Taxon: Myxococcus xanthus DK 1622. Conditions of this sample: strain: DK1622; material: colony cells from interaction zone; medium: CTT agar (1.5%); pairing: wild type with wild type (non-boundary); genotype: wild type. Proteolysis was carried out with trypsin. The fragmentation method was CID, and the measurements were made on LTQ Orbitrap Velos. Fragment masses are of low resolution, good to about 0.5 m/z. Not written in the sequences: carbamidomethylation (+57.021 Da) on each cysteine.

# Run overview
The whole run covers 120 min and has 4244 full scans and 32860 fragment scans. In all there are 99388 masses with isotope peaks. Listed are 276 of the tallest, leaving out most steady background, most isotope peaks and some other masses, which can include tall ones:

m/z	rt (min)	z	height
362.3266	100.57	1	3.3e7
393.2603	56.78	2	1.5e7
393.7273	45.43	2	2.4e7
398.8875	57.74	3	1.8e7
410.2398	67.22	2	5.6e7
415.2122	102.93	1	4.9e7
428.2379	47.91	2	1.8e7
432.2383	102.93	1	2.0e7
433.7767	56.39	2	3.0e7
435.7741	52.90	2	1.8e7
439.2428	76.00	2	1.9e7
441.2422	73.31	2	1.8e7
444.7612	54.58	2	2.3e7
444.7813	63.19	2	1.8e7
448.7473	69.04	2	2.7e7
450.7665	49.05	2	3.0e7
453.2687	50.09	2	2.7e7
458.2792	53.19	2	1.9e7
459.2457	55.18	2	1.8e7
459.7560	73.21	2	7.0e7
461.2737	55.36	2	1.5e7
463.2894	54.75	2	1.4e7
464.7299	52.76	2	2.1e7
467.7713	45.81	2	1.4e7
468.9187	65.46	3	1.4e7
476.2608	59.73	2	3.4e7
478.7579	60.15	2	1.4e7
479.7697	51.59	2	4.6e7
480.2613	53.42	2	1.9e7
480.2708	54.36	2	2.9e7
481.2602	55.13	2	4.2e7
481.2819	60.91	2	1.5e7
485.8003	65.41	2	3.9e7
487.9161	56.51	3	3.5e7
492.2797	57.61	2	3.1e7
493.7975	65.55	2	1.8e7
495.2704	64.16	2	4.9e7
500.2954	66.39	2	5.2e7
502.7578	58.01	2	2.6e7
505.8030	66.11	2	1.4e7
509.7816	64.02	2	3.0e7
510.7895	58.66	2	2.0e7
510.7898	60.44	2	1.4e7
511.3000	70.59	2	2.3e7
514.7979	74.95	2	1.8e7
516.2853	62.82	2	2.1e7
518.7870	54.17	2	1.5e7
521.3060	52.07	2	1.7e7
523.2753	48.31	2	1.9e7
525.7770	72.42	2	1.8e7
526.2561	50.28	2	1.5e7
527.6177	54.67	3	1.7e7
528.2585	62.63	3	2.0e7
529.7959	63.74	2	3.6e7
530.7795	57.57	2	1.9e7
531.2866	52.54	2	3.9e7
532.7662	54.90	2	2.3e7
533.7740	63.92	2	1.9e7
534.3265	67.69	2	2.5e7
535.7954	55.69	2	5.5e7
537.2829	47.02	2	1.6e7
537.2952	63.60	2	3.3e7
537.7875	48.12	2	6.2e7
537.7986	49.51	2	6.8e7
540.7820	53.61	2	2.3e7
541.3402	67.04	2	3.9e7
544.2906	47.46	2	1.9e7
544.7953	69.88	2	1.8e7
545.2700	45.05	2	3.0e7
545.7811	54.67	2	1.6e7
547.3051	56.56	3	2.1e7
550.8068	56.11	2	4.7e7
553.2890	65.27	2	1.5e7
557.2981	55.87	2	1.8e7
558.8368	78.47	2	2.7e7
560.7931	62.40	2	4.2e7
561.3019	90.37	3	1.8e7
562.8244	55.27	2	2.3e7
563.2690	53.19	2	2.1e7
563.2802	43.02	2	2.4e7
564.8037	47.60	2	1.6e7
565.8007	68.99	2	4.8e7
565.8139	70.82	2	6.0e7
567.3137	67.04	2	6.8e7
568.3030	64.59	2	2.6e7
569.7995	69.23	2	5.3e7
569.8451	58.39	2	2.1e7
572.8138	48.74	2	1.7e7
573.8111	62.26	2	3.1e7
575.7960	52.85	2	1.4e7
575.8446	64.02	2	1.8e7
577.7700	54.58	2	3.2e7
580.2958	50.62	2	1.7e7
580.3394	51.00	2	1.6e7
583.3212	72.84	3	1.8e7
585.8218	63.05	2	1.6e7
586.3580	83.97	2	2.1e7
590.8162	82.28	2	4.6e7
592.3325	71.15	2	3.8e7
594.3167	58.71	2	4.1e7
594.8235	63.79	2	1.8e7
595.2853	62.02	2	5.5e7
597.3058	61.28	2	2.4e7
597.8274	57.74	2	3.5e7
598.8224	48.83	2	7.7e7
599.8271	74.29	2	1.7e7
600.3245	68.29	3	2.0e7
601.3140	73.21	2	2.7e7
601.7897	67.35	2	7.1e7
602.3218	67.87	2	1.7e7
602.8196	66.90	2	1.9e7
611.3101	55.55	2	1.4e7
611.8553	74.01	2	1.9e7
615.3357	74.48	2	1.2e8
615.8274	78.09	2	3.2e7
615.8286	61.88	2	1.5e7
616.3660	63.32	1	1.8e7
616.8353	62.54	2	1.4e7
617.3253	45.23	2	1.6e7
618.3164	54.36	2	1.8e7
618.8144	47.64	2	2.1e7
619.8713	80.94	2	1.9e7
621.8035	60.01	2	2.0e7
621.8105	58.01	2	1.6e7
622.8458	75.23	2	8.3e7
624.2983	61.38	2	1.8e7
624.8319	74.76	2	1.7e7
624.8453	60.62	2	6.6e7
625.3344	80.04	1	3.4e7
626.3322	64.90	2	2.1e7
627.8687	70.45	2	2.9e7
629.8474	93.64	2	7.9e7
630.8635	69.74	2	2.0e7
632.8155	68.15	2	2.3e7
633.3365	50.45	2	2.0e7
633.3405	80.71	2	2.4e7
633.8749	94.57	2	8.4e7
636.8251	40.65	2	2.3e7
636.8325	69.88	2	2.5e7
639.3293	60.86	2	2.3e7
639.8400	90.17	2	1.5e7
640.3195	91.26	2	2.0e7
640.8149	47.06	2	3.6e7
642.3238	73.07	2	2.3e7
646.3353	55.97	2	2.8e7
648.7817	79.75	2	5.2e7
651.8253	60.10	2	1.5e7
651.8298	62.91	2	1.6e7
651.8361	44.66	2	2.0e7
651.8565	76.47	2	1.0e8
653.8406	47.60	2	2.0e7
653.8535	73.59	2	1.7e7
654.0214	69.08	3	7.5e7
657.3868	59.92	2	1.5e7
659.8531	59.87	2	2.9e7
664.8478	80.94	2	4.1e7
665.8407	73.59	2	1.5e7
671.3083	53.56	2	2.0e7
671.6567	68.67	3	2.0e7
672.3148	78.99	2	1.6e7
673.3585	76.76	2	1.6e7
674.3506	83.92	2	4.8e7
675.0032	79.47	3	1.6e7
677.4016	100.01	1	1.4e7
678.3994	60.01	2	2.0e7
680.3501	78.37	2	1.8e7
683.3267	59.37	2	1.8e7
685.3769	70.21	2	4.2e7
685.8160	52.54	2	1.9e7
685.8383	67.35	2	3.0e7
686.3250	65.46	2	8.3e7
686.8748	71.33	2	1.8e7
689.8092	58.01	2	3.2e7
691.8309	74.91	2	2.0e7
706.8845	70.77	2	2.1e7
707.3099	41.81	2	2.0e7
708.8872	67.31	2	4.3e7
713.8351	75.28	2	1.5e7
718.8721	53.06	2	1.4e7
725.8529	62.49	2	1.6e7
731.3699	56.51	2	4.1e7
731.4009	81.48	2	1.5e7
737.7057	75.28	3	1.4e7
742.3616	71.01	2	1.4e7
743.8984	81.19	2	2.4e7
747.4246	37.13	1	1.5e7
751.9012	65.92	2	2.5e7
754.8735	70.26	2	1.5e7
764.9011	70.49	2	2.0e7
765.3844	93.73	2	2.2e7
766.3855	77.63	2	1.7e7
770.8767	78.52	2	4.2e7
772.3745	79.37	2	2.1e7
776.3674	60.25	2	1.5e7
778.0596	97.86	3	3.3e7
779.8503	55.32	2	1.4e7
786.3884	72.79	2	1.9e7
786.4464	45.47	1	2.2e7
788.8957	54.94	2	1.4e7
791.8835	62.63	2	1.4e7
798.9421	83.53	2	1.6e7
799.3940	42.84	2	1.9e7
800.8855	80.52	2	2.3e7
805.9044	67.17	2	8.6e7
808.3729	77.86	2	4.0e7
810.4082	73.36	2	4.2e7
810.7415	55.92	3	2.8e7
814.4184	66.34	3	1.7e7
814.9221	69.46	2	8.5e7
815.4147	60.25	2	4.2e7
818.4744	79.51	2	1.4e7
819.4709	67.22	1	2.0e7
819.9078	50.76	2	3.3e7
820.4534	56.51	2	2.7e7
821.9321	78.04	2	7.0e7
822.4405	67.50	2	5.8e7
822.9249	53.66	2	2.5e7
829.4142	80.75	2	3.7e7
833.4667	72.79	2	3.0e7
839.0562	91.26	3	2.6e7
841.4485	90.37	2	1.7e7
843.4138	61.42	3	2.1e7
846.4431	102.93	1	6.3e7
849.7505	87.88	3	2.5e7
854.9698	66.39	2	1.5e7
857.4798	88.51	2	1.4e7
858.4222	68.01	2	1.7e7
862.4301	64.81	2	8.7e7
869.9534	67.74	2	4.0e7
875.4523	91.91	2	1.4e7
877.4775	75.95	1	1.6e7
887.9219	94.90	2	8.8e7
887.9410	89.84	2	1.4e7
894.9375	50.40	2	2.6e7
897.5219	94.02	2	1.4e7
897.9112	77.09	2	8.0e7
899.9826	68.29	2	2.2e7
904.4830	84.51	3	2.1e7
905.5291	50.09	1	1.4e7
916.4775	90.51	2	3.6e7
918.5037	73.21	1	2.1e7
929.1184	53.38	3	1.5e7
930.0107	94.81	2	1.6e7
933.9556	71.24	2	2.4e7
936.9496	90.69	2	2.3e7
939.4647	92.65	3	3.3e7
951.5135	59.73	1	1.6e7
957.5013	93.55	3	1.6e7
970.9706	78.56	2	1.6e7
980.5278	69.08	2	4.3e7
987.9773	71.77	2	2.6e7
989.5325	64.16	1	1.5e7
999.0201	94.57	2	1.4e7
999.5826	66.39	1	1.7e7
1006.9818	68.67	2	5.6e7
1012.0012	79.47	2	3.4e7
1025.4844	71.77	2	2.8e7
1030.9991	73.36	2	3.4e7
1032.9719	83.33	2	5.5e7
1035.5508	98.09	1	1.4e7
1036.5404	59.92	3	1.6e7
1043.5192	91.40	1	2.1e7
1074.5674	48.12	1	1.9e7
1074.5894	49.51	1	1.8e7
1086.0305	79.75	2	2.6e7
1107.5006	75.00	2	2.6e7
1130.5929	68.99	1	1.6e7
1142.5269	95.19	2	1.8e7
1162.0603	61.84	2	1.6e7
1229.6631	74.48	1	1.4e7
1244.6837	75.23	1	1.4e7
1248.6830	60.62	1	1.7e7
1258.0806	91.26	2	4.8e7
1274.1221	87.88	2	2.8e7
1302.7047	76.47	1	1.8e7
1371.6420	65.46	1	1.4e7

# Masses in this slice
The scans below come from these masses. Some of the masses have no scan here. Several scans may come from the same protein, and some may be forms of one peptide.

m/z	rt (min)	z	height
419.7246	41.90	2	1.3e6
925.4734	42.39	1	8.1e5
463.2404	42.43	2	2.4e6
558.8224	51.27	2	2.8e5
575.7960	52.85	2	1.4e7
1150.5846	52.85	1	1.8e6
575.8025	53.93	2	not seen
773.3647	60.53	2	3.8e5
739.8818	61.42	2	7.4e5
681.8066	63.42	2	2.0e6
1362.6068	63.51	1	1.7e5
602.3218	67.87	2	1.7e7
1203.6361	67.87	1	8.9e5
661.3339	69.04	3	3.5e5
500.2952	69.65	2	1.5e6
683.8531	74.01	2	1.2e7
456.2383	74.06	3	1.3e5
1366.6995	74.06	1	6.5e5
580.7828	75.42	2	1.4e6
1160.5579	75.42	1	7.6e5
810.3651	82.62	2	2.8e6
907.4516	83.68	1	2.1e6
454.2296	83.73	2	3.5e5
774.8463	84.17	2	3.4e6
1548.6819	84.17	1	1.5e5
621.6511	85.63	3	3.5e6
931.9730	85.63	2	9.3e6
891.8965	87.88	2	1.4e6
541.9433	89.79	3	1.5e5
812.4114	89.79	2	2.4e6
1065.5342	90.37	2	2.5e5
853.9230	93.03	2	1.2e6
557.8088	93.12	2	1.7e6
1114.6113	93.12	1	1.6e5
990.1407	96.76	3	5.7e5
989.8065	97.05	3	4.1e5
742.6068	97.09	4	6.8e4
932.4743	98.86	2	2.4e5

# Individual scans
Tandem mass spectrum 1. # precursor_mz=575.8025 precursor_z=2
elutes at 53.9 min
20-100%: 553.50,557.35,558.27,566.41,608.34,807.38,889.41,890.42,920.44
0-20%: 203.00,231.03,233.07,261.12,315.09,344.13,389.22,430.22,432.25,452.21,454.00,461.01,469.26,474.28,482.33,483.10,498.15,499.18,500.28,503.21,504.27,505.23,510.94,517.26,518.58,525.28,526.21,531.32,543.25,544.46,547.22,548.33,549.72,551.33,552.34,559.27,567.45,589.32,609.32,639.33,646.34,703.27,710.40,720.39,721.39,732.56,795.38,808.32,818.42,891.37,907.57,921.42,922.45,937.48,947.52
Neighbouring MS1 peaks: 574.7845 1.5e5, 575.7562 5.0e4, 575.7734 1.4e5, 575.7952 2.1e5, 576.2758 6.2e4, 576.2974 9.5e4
Peptide call: IDSNIGVNYR
Confidence: 90%
Protein: TonB-dependent transporter Oar (oar, P38370)
Explained peaks:
430.22	b4+
452.21	y3+
525.28	b5-H2O+
526.21	b5-NH3+
543.25	b5+
551.33	y4+
566.41	precursor-H2O++
608.34	y5+
609.32	y5+ iso1
795.38	b8-H2O+
818.42	y7-NH3+

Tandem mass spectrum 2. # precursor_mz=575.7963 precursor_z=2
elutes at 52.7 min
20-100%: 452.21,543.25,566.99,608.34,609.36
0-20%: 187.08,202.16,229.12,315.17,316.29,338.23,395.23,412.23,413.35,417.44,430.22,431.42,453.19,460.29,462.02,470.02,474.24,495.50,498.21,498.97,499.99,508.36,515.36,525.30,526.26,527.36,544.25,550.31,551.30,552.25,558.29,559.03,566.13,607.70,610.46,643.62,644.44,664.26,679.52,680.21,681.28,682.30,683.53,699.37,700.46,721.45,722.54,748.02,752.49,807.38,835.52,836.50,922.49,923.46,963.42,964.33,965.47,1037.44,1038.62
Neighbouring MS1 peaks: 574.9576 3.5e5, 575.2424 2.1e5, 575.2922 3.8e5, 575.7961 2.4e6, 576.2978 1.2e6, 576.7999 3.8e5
Same precursor as scan 1. The peaks in common include scan 1's b4+, b5+, y3+, y4+ and y5+.
Peptide call: IDSNIGVNYR
Confidence: 99%
Protein: TonB-dependent transporter Oar (oar, P38370)
Explained peaks:
229.12	b2+
316.29	b3+
338.23	y2+
412.23	b4-H2O+
430.22	b4+
431.42	b4+ iso1
452.21	y3+
453.19	y3+ iso1
515.36	a5+
525.30	b5-H2O+
526.26	b5-NH3+
527.36	b5-NH3+ iso1
543.25	b5+
544.25	b5+ iso1
551.30	y4+
552.25	y4+ iso1
566.99	precursor-H2O++
608.34	y5+
609.36	y5+ iso1
682.30	b7-NH3+
699.37	b7+
700.46	b7+ iso1
721.45	y6+
722.54	y6+ iso1
835.52	y7+
836.50	y7+ iso1
922.49	y8+
923.46	y8+ iso1
1037.44	y9+
1038.62	y9+ iso1

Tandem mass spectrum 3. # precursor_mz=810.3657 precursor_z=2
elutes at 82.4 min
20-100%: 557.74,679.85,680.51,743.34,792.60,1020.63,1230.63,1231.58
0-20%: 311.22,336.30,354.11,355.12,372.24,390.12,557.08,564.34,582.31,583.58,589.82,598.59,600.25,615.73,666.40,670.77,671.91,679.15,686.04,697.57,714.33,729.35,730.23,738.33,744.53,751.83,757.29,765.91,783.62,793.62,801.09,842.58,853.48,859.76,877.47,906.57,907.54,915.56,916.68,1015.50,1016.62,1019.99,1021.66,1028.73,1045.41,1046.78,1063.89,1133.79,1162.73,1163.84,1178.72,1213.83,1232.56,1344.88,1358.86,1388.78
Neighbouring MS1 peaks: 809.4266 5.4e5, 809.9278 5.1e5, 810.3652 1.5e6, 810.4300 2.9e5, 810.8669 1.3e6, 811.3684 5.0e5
Peptide call: GSSGTPINYWGSHWA
Confidence: 99%
Protein: TonB-dependent transporter Oar (oar, P38370)
Explained peaks:
372.24	b5-H2O+
390.12	b5+
557.08	y5+
582.31	b7-H2O+
600.25	b7+
615.73	y10++
666.40	y11++
686.04	y12-H2O++
714.33	b8+
729.35	y13-H2O++
738.33	y13++
743.34	y6+
744.53	y6+ iso1
877.47	b9+
906.57	y7+
907.54	y7+ iso1
1020.63	y8+
1021.66	y8+ iso1
1045.41	b10-H2O+
1230.63	y10+
1231.58	y10+ iso1
1388.78	y12+

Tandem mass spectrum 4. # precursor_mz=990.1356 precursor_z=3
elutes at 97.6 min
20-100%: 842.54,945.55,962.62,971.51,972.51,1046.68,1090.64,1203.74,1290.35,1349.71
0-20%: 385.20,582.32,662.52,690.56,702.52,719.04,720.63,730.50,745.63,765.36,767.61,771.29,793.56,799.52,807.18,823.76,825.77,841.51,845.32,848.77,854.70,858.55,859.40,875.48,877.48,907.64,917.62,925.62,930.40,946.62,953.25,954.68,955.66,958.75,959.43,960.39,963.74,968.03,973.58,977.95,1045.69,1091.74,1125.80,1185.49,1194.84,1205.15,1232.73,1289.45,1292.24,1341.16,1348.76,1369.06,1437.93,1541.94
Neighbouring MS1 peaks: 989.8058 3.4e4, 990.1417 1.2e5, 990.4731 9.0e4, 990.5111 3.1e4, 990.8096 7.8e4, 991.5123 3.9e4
Peptide call: GSSGTPIN[Deamidated]YWGSHWAYLQDESFVLPR
Confidence: 20%
Also possible: GSSGTPINYWGSHWAYLQ[Deamidated]DESFVLPR (10%); GSSGTPINYWGSHWAYLQDESFVLPR selected as M+1 (5%)
Protein: TonB-dependent transporter Oar (oar, P38370), if the peptide is right
Explained peaks, assuming the first:
385.20	y3+
582.32	b7-H2O+
945.55	y8-NH3+
946.62	y8-NH3+ iso1
953.25	y16++
962.62	y8+
963.74	y8+ iso1
971.51	y25+++
1090.64	y9+
1091.74	y9+ iso1
1185.49	y19++
1203.74	y10+
1232.73	y20-H2O++
1290.35	y21++
1348.76	y11-H2O+
1369.06	y23++
1437.93	y12+

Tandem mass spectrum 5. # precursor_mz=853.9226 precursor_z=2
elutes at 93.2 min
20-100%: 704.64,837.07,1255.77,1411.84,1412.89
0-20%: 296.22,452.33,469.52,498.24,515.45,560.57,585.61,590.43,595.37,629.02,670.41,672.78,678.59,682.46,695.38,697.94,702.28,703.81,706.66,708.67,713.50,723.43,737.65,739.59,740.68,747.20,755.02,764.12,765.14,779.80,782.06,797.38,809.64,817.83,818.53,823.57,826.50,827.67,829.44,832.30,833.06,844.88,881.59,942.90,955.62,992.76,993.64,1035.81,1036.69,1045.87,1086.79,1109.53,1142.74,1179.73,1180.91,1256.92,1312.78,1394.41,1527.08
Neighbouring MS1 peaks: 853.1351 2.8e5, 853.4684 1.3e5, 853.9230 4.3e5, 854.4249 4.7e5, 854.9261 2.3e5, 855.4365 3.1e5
Peptide call: TPWINTIDSNIGVNY
Confidence: 99%
Protein: TonB-dependent transporter Oar (oar, P38370)
Explained peaks:
296.22	y2+
452.33	y4+
498.24	b4+
595.37	b5-NH3+
695.38	b6-H2O+
713.50	b6+
809.64	b7-NH3+
826.50	b7+
827.67	b7+ iso1
881.59	y8+
1142.74	b10+
1255.77	b11+
1256.92	b11+ iso1
1312.78	b12+
1411.84	b13+
1412.89	b13+ iso1

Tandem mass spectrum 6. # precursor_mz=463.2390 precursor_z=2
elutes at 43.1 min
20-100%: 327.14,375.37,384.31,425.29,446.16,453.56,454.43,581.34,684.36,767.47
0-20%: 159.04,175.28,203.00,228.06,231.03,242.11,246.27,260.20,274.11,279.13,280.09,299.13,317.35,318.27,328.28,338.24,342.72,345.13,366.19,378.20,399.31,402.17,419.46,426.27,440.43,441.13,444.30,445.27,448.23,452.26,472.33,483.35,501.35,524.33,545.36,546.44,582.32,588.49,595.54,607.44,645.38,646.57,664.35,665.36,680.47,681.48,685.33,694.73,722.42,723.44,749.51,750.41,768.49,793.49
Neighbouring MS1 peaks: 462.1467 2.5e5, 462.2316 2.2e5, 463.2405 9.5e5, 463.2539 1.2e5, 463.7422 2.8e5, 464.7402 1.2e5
Peptide call: SASVGVSYR
Confidence: 99%
Protein: TonB-dependent transporter Oar (oar, P38370)
Explained peaks:
159.04	b2+
175.28	y1+
228.06	b3-H2O+
246.27	b3+
327.14	b4-H2O+
338.24	y2+
345.13	b4+
375.37	y7-H2O++
384.31	y7++ or b5-H2O+
402.17	b5+
425.29	y3+
426.27	y3+ iso1
454.43	precursor-H2O++
483.35	b6-H2O+
501.35	b6+
524.33	y4+
581.34	y5+
582.32	y5+ iso1
588.49	b7+
680.47	y6+
681.48	y6+ iso1
749.51	y7-H2O+
767.47	y7+
768.49	y7+ iso1

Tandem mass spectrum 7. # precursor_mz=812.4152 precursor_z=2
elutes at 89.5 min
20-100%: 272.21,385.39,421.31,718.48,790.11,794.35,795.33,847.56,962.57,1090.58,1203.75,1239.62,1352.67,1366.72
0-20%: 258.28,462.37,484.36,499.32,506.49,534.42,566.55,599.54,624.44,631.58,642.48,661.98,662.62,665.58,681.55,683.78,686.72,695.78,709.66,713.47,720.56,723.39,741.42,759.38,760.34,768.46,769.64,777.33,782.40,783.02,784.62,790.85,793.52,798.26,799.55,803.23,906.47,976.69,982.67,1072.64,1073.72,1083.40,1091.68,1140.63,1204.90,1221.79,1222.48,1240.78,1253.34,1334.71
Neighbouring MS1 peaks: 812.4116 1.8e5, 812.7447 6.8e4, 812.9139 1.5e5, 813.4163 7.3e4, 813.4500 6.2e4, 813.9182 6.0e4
Peptide call: WAYLQDESFVLPR
Confidence: 99%
Protein: TonB-dependent transporter Oar (oar, P38370)
Explained peaks:
258.28	b2+
272.21	y2+
385.39	y3+
421.31	b3+
484.36	y4+
534.42	b4+
631.58	y5+
683.78	y11++
718.48	y6+
759.38	b6-H2O+
760.34	b6-NH3+
777.33	b6+
803.23	precursor-H2O++
847.56	y7+
906.47	b7+
962.57	y8+
1072.64	y9-H2O+
1090.58	y9+
1091.68	y9+ iso1
1140.63	b9+
1203.75	y10+
1204.90	y10+ iso1
1239.62	b10+
1240.78	b10+ iso1
1334.71	b11-H2O+
1352.67	b11+
1366.72	y11+

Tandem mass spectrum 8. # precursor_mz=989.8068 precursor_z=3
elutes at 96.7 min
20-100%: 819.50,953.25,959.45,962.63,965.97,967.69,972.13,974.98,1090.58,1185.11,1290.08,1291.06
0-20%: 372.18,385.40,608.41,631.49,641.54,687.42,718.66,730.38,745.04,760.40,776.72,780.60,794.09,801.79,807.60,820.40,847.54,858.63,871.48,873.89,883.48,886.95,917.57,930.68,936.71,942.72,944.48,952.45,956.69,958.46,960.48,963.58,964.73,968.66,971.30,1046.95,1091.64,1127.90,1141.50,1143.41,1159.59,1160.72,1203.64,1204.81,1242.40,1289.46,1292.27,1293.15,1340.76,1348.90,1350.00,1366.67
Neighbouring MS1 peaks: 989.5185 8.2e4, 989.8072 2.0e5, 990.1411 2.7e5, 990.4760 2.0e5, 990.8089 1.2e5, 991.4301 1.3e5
Relative to scan 7, this peptide measures about 1343.58 Da heavier. Recurring here: scan 7's y3+, y5+, y6+, y7+, y8+, y9+, y10+ and y11+.
Peptide call: GSSGTPINYWGSHWAYLQDESFVLPR
Confidence: 99%
Protein: TonB-dependent transporter Oar (oar, P38370)
Explained peaks:
372.18	b5-H2O+
385.40	y3+
631.49	y5+
718.66	y6+
801.79	b15++
847.54	y7+
930.68	b17-H2O++
953.25	y16++
962.63	y8+
963.58	y8+ iso1
1090.58	y9+
1091.64	y9+ iso1
1127.90	y18++
1203.64	y10+
1290.08	y21++
1348.90	b24++
1366.67	y11+

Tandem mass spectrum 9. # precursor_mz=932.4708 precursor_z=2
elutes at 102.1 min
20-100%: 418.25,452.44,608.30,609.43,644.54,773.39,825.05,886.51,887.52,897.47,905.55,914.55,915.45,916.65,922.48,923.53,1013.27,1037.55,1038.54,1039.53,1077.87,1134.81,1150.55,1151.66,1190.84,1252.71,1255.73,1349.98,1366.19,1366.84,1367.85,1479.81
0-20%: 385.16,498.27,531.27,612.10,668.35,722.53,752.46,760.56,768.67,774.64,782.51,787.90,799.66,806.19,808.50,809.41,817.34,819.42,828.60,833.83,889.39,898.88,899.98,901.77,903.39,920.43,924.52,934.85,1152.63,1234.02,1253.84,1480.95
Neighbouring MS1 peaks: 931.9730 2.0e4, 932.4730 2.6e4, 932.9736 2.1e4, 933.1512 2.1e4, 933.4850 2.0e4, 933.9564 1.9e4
Peptide call: TPWINTIDSNIGVN[Deamidated]YR
Confidence: 50%
Also possible: TPWINTIDSN[Deamidated]IGVNYR (30%)
Protein: TonB-dependent transporter Oar (oar, P38370), if the peptide is right
Explained peaks, assuming the first:
385.16	b3+
498.27	b4+
722.53	y6+
808.50	b7-H2O+
819.42	y7-NH3+
905.55	y8-H2O+
1038.54	y9+
1039.53	y9+ iso1
1151.66	y10+
1152.63	y10+ iso1
1252.71	y11+
1253.84	y11+ iso1
1255.73	b11+
1366.84	y12+
1367.85	y12+ iso1
1479.81	y13+
1480.95	y13+ iso1

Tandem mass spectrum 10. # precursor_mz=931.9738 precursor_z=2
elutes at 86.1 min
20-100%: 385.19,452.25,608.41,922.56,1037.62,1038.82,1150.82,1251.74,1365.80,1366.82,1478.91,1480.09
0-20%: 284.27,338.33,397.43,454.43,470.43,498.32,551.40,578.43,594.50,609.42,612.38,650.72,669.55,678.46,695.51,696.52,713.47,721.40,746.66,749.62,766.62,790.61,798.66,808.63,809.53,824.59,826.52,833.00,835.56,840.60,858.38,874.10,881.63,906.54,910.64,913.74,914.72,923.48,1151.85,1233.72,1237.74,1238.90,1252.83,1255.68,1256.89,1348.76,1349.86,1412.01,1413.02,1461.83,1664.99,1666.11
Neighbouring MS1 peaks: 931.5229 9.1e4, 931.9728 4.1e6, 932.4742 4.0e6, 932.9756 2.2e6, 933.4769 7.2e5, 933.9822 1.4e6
Compared with scan 5, this peptide measures about 156.10 Da heavier. Recurring here: scan 5's b4+, b6+, b7+, b11+ and b13+. Moved by the same mass: scan 5's y2+ to 452.25 (y3+ here), y4+ to 608.41 (y5+ here), y8+ to 1037.62 (y9+ here).
Peptide call: TPWINTIDSNIGVNYR
Confidence: 99%
Protein: TonB-dependent transporter Oar (oar, P38370)
Explained peaks:
338.33	y2+
385.19	b3+
452.25	y3+
470.43	a4+
498.32	b4+
551.40	y4+
594.50	b5-H2O+
608.41	y5+
609.42	y5+ iso1
612.38	b5+
695.51	b6-H2O+
713.47	b6+
721.40	y6+
798.66	a7+
808.63	b7-H2O+
826.52	b7+
833.00	y14++
835.56	y7+
881.63	y15++
922.56	y8+
923.48	y8+ iso1
1037.62	y9+
1038.82	y9+ iso1
1150.82	y10+
1151.85	y10+ iso1
1233.72	y11-H2O+
1237.74	b11-H2O+
1251.74	y11+
1252.83	y11+ iso1
1255.68	b11+
1348.76	y12-NH3+
1349.86	y12-NH3+ iso1
1365.80	y12+
1366.82	y12+ iso1
1412.01	b13+
1461.83	y13-NH3+
1478.91	y13+
1480.09	y13+ iso1
1664.99	y14+
1666.11	y14+ iso1

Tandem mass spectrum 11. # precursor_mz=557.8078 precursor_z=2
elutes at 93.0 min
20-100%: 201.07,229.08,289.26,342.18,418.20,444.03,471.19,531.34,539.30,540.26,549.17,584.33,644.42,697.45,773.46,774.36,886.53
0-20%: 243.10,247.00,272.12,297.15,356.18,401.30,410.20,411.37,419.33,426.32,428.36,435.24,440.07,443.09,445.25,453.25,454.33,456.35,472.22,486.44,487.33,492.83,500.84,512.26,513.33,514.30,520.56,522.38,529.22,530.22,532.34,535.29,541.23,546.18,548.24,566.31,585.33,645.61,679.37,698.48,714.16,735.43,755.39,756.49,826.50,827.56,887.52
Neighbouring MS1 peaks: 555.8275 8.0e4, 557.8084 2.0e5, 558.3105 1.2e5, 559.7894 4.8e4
Peptide call: DLIELLENR
Confidence: 99%
Protein: TonB-dependent transporter Oar (oar, P38370)
Explained peaks:
201.07	a2+
229.08	b2+
272.12	y2-NH3+
289.26	y2+
342.18	b3+
401.30	y3-NH3+
418.20	y3+
419.33	y3+ iso1
444.03	y7++
453.25	b4-H2O+
471.19	b4+
472.22	b4+ iso1
513.33	y4-H2O+
531.34	y4+
532.34	y4+ iso1
549.17	precursor-H2O++
566.31	b5-H2O+
584.33	b5+
585.33	b5+ iso1
644.42	y5+
645.61	y5+ iso1
679.37	b6-H2O+
697.45	b6+
698.48	b6+ iso1
755.39	y6-H2O+
773.46	y6+
774.36	y6+ iso1
826.50	b7+
827.56	b7+ iso1
886.53	y7+
887.52	y7+ iso1

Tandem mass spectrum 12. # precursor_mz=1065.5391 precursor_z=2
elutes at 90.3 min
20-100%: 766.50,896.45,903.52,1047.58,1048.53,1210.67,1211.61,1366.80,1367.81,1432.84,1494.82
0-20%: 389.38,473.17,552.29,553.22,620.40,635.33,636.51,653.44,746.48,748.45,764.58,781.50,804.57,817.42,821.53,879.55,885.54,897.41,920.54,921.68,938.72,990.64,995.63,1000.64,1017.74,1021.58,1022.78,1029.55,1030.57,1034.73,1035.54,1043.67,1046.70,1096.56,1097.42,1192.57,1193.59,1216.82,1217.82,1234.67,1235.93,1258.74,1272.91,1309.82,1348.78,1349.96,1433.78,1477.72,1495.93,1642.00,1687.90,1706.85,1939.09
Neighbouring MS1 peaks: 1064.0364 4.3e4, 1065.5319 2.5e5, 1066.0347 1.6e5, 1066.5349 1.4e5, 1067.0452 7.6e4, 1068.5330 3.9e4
Peptide call: NLFNFQGVNTVDQTYTLR
Confidence: 99%
Protein: TonB-dependent transporter Oar (oar, P38370)
Explained peaks:
389.38	y3+
552.29	y4+
635.33	y5-H2O+
636.51	b5+
653.44	y5+
746.48	b6-H2O+
764.58	b6+
781.50	y6+
804.57	b7-NH3+
821.53	b7+
879.55	y7-NH3+
896.45	y7+
897.41	y7+ iso1
903.52	b8-NH3+
920.54	b8+
995.63	y8+
1034.73	b9+
1096.56	y9+
1097.42	y9+ iso1
1192.57	y10-H2O+
1193.59	y10-NH3+
1210.67	y10+
1211.61	y10+ iso1
1216.82	b11-H2O+
1234.67	b11+
1309.82	y11+
1348.78	y12-H2O+
1366.80	y12+
1367.81	y12+ iso1
1477.72	b13+
1494.82	y13+
1495.93	y13+ iso1
1642.00	y14+
1939.09	b17-NH3+

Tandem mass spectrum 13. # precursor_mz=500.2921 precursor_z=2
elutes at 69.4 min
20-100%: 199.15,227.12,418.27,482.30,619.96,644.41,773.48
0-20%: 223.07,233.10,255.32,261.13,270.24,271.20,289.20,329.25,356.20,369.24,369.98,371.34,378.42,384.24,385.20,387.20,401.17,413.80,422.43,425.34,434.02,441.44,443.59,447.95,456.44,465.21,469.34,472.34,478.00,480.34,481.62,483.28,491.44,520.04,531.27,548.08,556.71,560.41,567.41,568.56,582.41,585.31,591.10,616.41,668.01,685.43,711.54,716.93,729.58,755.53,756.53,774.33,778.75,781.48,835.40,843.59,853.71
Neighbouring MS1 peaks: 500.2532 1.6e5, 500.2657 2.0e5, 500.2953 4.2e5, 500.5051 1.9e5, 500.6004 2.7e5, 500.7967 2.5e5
Compared with scan 11, this peptide measures about 115.03 Da lighter. Recurring here: that scan's y2+, y3+, y4+, y5+ and y6+. Moved by the same mass: scan 11's b3+ to 227.12 (b2+ here), b4+ to 356.20 (b3+ here), b5+ to 469.34 (b4+ here), b6+ to 582.41 (b5+ here), b7+ to 711.54 (b6+ here).
Peptide call: LIELLENR
Confidence: 99%
Protein: TonB-dependent transporter Oar (oar, P38370)
Explained peaks:
199.15	a2+
227.12	b2+
271.20	y2-H2O+
289.20	y2+
356.20	b3+
387.20	y6++
401.17	y3-NH3+
418.27	y3+
469.34	b4+
491.44	precursor-H2O++
531.27	y4+
582.41	b5+
644.41	y5+
711.54	b6+
773.48	y6+
774.33	y6+ iso1

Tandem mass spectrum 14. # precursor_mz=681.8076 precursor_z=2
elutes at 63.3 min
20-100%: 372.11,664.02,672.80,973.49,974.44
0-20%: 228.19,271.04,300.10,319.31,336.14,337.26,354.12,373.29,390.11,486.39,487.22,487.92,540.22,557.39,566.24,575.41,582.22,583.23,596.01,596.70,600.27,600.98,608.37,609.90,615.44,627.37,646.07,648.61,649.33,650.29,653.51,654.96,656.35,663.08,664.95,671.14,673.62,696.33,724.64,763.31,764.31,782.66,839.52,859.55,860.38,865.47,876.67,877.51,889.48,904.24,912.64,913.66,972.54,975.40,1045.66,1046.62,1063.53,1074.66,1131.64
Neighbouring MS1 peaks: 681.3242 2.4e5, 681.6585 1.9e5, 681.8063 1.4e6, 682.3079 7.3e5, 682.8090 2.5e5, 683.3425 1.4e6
Relative to scan 3, this peptide measures about 257.12 Da lighter. Shared peaks include that scan's b5+, b7+ and b9+. Moved by the same mass: scan 3's y5+ to 300.10 (y3+ here), y6+ to 486.39 (y4+ here), y7+ to 649.33 (y5+ here), y8+ to 763.31 (y6+ here), y10+ to 973.49 (y8+ here).
Peptide call: GSSGTPINYWGSH
Confidence: 99%
Protein: TonB-dependent transporter Oar (oar, P38370)
Explained peaks:
271.04	b4-H2O+
300.10	y3+
372.11	b5-H2O+
373.29	b5-H2O+ iso1
390.11	b5+
486.39	y4+
566.24	y10++
582.22	b7-H2O+
583.23	b7-H2O+ iso1
600.27	b7+
600.98	y11-H2O++
649.33	y5+
672.80	precursor-H2O++
696.33	b8-H2O+
763.31	y6+
764.31	y6+ iso1
877.51	b9+
973.49	y8+
974.44	y8+ iso1
1063.53	b10+
1074.66	y9+
1131.64	y10+

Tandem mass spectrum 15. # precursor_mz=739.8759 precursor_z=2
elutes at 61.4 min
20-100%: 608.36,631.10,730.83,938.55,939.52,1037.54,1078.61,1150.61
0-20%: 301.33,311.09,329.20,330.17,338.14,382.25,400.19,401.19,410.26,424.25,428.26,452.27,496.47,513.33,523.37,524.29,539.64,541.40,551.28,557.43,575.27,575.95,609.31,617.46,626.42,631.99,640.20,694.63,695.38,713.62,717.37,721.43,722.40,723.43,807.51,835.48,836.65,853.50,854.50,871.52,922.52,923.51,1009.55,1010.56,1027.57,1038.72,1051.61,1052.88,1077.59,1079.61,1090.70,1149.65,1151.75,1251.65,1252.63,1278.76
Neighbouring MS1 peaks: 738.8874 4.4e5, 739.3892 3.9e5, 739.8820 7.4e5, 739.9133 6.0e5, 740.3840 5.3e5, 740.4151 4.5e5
Compared with scan 1, the neutral mass is about 328.15 Da heavier. Shared peaks include that scan's y3+, y4+ and y5+. Shifted by that mass: scan 1's b5+ to 871.52 (b8+ here).
Peptide call: INTIDSNIGVNYR
Confidence: 90%
Protein: TonB-dependent transporter Oar (oar, P38370)
Explained peaks:
301.33	a3+
329.20	b3+
338.14	y2+
424.25	b4-H2O+
452.27	y3+
551.28	y4+
557.43	b5+
575.95	y10++
608.36	y5+
609.31	y5+ iso1
721.43	y6+
730.83	precursor-H2O++
835.48	y7+
836.65	y7+ iso1
853.50	b8-H2O+
871.52	b8+
922.52	y8+
923.51	y8+ iso1
1009.55	b10-H2O+
1010.56	b10-NH3+
1027.57	b10+
1037.54	y9+
1038.72	y9+ iso1
1150.61	y10+
1151.75	y10+ iso1
1251.65	y11+
1252.63	y11+ iso1

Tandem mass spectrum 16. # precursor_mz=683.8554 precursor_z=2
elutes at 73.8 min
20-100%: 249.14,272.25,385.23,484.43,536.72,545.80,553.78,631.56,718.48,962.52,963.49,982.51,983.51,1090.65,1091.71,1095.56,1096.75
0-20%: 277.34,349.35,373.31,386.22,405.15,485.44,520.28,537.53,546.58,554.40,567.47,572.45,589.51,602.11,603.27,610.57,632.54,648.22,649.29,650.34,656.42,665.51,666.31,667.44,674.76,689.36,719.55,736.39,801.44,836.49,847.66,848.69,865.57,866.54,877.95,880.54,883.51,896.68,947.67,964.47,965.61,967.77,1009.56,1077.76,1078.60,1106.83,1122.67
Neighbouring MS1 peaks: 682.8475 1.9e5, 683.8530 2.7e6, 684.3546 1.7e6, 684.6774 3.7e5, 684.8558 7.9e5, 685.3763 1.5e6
Relative to scan 7, this peptide measures about 257.12 Da lighter. Shared peaks include scan 7's y2+, y3+, y4+, y5+, y6+, y7+, y8+ and y9+. Shifted by that mass: that scan's b4+ to 277.34 (b2+ here), b6+ to 520.28 (b4+ here), b7+ to 649.29 (b5+ here), b9+ to 883.51 (b7+ here), b10+ to 982.51 (b8+ here).
Peptide call: YLQDESFVLPR
Confidence: 99%
Protein: TonB-dependent transporter Oar (oar, P38370)
Explained peaks:
249.14	a2+
272.25	y2+
277.34	b2+
385.23	y3+
386.22	y3+ iso1
405.15	b3+
484.43	y4+
485.44	y4+ iso1
520.28	b4+
545.80	y9++
631.56	y5+
632.54	y5+ iso1
649.29	b5+
650.34	b5+ iso1
718.48	y6+
719.55	y6+ iso1
736.39	b6+
847.66	y7+
865.57	b7-H2O+
883.51	b7+
962.52	y8+
963.49	y8+ iso1
982.51	b8+
983.51	b8+ iso1
1090.65	y9+
1091.71	y9+ iso1
1095.56	b9+
1096.75	b9+ iso1

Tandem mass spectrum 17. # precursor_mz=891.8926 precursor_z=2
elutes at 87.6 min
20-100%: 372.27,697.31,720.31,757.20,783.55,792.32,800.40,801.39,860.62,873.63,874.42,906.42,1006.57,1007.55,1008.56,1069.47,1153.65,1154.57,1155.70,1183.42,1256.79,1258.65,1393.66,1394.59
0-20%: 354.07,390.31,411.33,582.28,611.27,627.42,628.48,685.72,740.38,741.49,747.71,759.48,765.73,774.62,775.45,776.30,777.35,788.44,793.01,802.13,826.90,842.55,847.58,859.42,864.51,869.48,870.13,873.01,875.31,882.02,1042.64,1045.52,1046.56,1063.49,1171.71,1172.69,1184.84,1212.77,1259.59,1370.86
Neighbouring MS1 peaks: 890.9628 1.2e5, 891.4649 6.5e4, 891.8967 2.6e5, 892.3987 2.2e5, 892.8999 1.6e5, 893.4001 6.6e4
Compared with scan 3, this peptide measures about 163.05 Da heavier. The peaks in common include that scan's b5+. Shifted by that mass: that scan's y5+ to 720.31 (y6+ here), y6+ to 906.42 (y7+ here), y7+ to 1069.47 (y8+ here), y8+ to 1183.42 (y9+ here), y10+ to 1393.66 (y11+ here).
Peptide call: GSSGTPINYWGSHWAY
Confidence: 99%
Protein: TonB-dependent transporter Oar (oar, P38370)
Explained peaks:
390.31	b5+
582.28	b7-H2O+
697.31	b8-NH3+ or y11++
720.31	y6+
801.39	b15++
859.42	b9-H2O+
906.42	y7+
1045.52	b10-H2O+
1046.56	b10-H2O+ iso1
1063.49	b10+
1069.47	y8+
1183.42	y9+
1393.66	y11+
1394.59	y11+ iso1

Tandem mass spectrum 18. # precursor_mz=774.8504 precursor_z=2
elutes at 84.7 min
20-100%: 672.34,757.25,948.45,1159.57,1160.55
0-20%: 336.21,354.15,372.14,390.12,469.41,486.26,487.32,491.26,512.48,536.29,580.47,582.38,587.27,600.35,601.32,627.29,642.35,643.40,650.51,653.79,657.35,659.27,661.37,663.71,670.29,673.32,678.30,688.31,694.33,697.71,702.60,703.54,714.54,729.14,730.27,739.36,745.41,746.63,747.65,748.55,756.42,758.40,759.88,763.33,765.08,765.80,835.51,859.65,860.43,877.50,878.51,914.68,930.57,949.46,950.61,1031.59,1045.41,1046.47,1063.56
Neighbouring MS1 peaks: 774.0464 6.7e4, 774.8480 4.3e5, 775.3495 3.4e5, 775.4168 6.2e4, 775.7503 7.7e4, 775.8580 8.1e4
Against scan 3, this peptide measures about 71.03 Da lighter. The peaks in common include that scan's b5+, b7+ and b9+. Shifted by that mass: that scan's y5+ to 486.26 (y4+ here), y6+ to 672.34 (y5+ here), y7+ to 835.51 (y6+ here), y8+ to 949.46 (y7+ here), y10+ to 1159.57 (y9+ here).
Peptide call: GSSGTPINYWGSHW
Confidence: 99%
Protein: TonB-dependent transporter Oar (oar, P38370)
Explained peaks:
372.14	b5-H2O+
390.12	b5+
486.26	y4+
580.47	y9++
582.38	b7-H2O+
600.35	b7+
659.27	y11++
672.34	y5+
673.32	y5+ iso1
765.80	precursor-H2O++
835.51	y6+
877.50	b9+
878.51	b9+ iso1
949.46	y7+
950.61	y7+ iso1
1046.47	b10-NH3+
1063.56	b10+
1159.57	y9+
1160.55	y9+ iso1

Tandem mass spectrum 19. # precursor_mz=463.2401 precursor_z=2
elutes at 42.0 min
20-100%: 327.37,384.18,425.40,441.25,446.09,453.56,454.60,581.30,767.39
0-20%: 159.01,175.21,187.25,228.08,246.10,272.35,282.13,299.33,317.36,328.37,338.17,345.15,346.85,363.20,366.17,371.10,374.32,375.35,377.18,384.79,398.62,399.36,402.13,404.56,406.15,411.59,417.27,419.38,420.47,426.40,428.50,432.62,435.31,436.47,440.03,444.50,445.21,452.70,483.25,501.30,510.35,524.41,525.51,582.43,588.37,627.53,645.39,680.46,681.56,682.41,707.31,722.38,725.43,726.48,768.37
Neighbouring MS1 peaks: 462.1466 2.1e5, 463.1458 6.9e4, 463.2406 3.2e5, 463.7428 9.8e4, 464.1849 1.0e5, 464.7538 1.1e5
Same precursor as scan 6. Shared peaks include scan 6's b7+, y1+, y2+, y3+, y4+, y5+, y6+ and y7+.
Peptide call: SASVGVSYR
Confidence: 99%
Protein: TonB-dependent transporter Oar (oar, P38370)
Explained peaks:
159.01	b2+
175.21	y1+
228.08	b3-H2O+
246.10	b3+
338.17	y2+
345.15	b4+
375.35	y7-H2O++
384.18	b5-H2O+ or y7++
402.13	b5+
425.40	y3+
426.40	y3+ iso1
454.60	precursor-H2O++
483.25	b6-H2O+
501.30	b6+
524.41	y4+
525.51	y4+ iso1
581.30	y5+
582.43	y5+ iso1
588.37	b7+
680.46	y6+
681.56	y6+ iso1
767.39	y7+
768.37	y7+ iso1

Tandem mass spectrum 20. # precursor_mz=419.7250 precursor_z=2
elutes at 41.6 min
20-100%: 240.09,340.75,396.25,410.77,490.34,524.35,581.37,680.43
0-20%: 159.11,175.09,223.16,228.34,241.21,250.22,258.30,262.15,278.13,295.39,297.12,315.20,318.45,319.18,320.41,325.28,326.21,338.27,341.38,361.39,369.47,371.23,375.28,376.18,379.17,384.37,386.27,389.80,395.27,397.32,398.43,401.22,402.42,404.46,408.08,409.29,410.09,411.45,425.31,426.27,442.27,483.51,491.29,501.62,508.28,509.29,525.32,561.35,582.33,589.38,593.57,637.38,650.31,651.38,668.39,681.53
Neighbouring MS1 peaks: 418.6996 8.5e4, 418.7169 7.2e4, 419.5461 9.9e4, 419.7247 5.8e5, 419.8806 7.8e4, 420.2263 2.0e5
Compared with scan 6, the neutral mass is about 87.03 Da lighter. Recurring here: that scan's y1+, y2+, y3+, y4+, y5+ and y6+. Moved by the same mass: scan 6's b3+ to 159.11 (b2+ here), b4+ to 258.30 (b3+ here), b5+ to 315.20 (b4+ here).
Peptide call: ASVGVSYR
Confidence: 99%
Protein: TonB-dependent transporter Oar (oar, P38370)
Explained peaks:
159.11	b2+
175.09	y1+
240.09	b3-H2O+
258.30	b3+
297.12	b4-H2O+
315.20	b4+
338.27	y2+
340.75	y6++
375.28	y7-H2O++
384.37	y7++
396.25	b5-H2O+
397.32	b5-H2O+ iso1
410.77	precursor-H2O++
425.31	y3+
426.27	y3+ iso1
524.35	y4+
525.32	y4+ iso1
581.37	y5+
582.33	y5+ iso1
680.43	y6+
681.53	y6+ iso1

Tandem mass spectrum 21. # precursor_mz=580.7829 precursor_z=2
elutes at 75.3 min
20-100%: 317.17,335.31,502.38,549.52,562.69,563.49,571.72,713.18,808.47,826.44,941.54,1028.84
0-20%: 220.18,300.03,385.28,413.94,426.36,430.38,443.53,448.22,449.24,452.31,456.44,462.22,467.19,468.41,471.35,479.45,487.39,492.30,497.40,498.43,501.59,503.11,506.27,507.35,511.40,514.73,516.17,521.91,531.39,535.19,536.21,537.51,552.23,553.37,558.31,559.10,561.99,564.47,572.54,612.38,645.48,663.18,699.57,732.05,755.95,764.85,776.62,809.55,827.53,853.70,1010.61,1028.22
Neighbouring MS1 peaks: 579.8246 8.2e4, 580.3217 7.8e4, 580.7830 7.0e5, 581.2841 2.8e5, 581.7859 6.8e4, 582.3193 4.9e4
Compared with scan 5, the neutral mass is about 546.28 Da lighter. The peaks in common include that scan's b4+ and b7+. Shifted by that mass: scan 5's y8+ to 335.31 (y3+ here).
Peptide call: TPWINTIDSN
Confidence: 99%
Protein: TonB-dependent transporter Oar (oar, P38370)
Explained peaks:
220.18	y2+
317.17	y3-H2O+
335.31	y3+
385.28	b3+
448.22	y4+
498.43	b4+
531.39	y5-H2O+
549.52	y5+
571.72	precursor-H2O++
612.38	b5+
663.18	y6+
776.62	y7+
808.47	b7-H2O+
809.55	b7-H2O+ iso1
826.44	b7+
827.53	b7+ iso1
941.54	b8+
1010.61	b9-H2O+
1028.84	b9+

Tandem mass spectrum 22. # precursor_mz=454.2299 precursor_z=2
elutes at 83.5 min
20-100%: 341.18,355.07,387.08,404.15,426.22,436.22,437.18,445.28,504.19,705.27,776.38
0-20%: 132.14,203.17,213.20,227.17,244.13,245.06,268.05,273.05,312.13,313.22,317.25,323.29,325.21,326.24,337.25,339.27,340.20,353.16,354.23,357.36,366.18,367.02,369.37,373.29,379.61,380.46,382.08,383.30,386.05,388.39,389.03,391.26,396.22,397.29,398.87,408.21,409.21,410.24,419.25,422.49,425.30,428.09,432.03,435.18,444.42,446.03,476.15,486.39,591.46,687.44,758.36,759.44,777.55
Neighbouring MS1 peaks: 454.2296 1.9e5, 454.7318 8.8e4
Peptide call: EFNISNAL
Confidence: 99%
Protein: TonB-dependent transporter Oar (oar, P38370)
Explained peaks:
132.14	y1+
203.17	y2+
317.25	y3+
373.29	b3-H2O+
391.26	b3+
404.15	y4+
445.28	precursor-H2O++
486.39	b4-H2O+
504.19	b4+
591.46	b5+
687.44	b6-H2O+
705.27	b6+
758.36	b7-H2O+
776.38	b7+
777.55	b7+ iso1

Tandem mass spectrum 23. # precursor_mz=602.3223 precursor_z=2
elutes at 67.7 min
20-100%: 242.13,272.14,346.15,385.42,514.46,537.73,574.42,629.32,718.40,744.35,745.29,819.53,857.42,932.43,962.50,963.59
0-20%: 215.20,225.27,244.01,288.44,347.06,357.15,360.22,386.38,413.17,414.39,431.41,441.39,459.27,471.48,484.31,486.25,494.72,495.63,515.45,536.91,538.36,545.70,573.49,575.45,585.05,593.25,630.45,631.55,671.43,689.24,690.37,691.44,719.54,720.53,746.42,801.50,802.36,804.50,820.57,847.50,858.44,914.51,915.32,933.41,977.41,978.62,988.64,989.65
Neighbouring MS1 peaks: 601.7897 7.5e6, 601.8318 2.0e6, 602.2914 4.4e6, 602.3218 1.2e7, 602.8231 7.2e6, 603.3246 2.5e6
Against scan 16, the neutral mass is about 163.07 Da lighter. Shared peaks include that scan's y2+, y3+, y4+, y6+, y7+, y8+ and y9++. Moved by the same mass: that scan's b3+ to 242.13 (b2+ here), b4+ to 357.15 (b3+ here), b5+ to 486.25 (b4+ here), b9+ to 932.43 (b8+ here).
Peptide call: LQDESFVLPR
Confidence: 99%
Protein: TonB-dependent transporter Oar (oar, P38370)
Explained peaks:
242.13	b2+
272.14	y2+
357.15	b3+
385.42	y3+
386.38	y3+ iso1
484.31	y4+
486.25	b4+
545.70	y9++
593.25	precursor-H2O++
718.40	y6+
719.54	y6+ iso1
801.50	b7-H2O+
847.50	y7+
914.51	b8-H2O+
932.43	b8+
933.41	b8+ iso1
962.50	y8+
963.59	y8+ iso1

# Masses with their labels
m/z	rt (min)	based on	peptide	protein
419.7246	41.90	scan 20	ASVGVSYR	oar
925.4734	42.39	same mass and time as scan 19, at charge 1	SASVGVSYR	oar
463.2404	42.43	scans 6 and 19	SASVGVSYR	oar
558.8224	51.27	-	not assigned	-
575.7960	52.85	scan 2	IDSNIGVNYR	oar
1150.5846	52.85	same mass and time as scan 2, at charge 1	IDSNIGVNYR	oar
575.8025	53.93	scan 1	IDSNIGVNYR	oar
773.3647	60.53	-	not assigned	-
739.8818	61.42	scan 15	INTIDSNIGVNYR	oar
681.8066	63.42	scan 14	GSSGTPINYWGSH	oar
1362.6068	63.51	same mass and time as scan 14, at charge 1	GSSGTPINYWGSH	oar
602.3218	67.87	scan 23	LQDESFVLPR	oar
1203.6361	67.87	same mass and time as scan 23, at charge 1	LQDESFVLPR	oar
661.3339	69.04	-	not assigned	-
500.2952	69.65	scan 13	LIELLENR	oar
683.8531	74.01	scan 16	YLQDESFVLPR	oar
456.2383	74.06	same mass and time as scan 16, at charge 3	YLQDESFVLPR	oar
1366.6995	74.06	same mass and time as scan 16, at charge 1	YLQDESFVLPR	oar
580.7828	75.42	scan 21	TPWINTIDSN	oar
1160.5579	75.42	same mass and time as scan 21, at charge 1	TPWINTIDSN	oar
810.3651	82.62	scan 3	GSSGTPINYWGSHWA	oar
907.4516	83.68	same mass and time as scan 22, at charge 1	EFNISNAL	oar
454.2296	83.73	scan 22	EFNISNAL	oar
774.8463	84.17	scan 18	GSSGTPINYWGSHW	oar
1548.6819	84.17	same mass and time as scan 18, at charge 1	GSSGTPINYWGSHW	oar
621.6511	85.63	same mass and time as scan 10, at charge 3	TPWINTIDSNIGVNYR	oar
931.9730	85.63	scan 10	TPWINTIDSNIGVNYR	oar
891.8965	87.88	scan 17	GSSGTPINYWGSHWAY	oar
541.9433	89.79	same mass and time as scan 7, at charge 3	WAYLQDESFVLPR	oar
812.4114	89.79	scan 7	WAYLQDESFVLPR	oar
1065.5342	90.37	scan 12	NLFNFQGVNTVDQTYTLR	oar
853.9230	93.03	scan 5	TPWINTIDSNIGVNY	oar
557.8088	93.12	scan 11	DLIELLENR	oar
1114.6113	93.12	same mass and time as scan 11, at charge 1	DLIELLENR	oar
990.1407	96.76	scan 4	GSSGTPIN[Deamidated]YWGSHWAYLQDESFVLPR (only a guess)	oar, if the peptide is right
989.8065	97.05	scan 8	GSSGTPINYWGSHWAYLQDESFVLPR	oar
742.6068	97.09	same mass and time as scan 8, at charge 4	GSSGTPINYWGSHWAYLQDESFVLPR	oar
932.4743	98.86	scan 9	TPWINTIDSNIGVN[Deamidated]YR (only a guess)	oar, if the peptide is right

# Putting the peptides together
- Scans 1, 2, 3, 5, 6, 7, 8, 10, 11, 12, 13, 14, 15, 16, 17, 18, 19, 20, 21, 22 and 23: 19 peptides of TonB-dependent transporter Oar (oar, P38370). These scans cover residues 876-884, 903-945, 951-966 and 981-998 of its 1061 residues. Scans 4 and 9 may belong here too.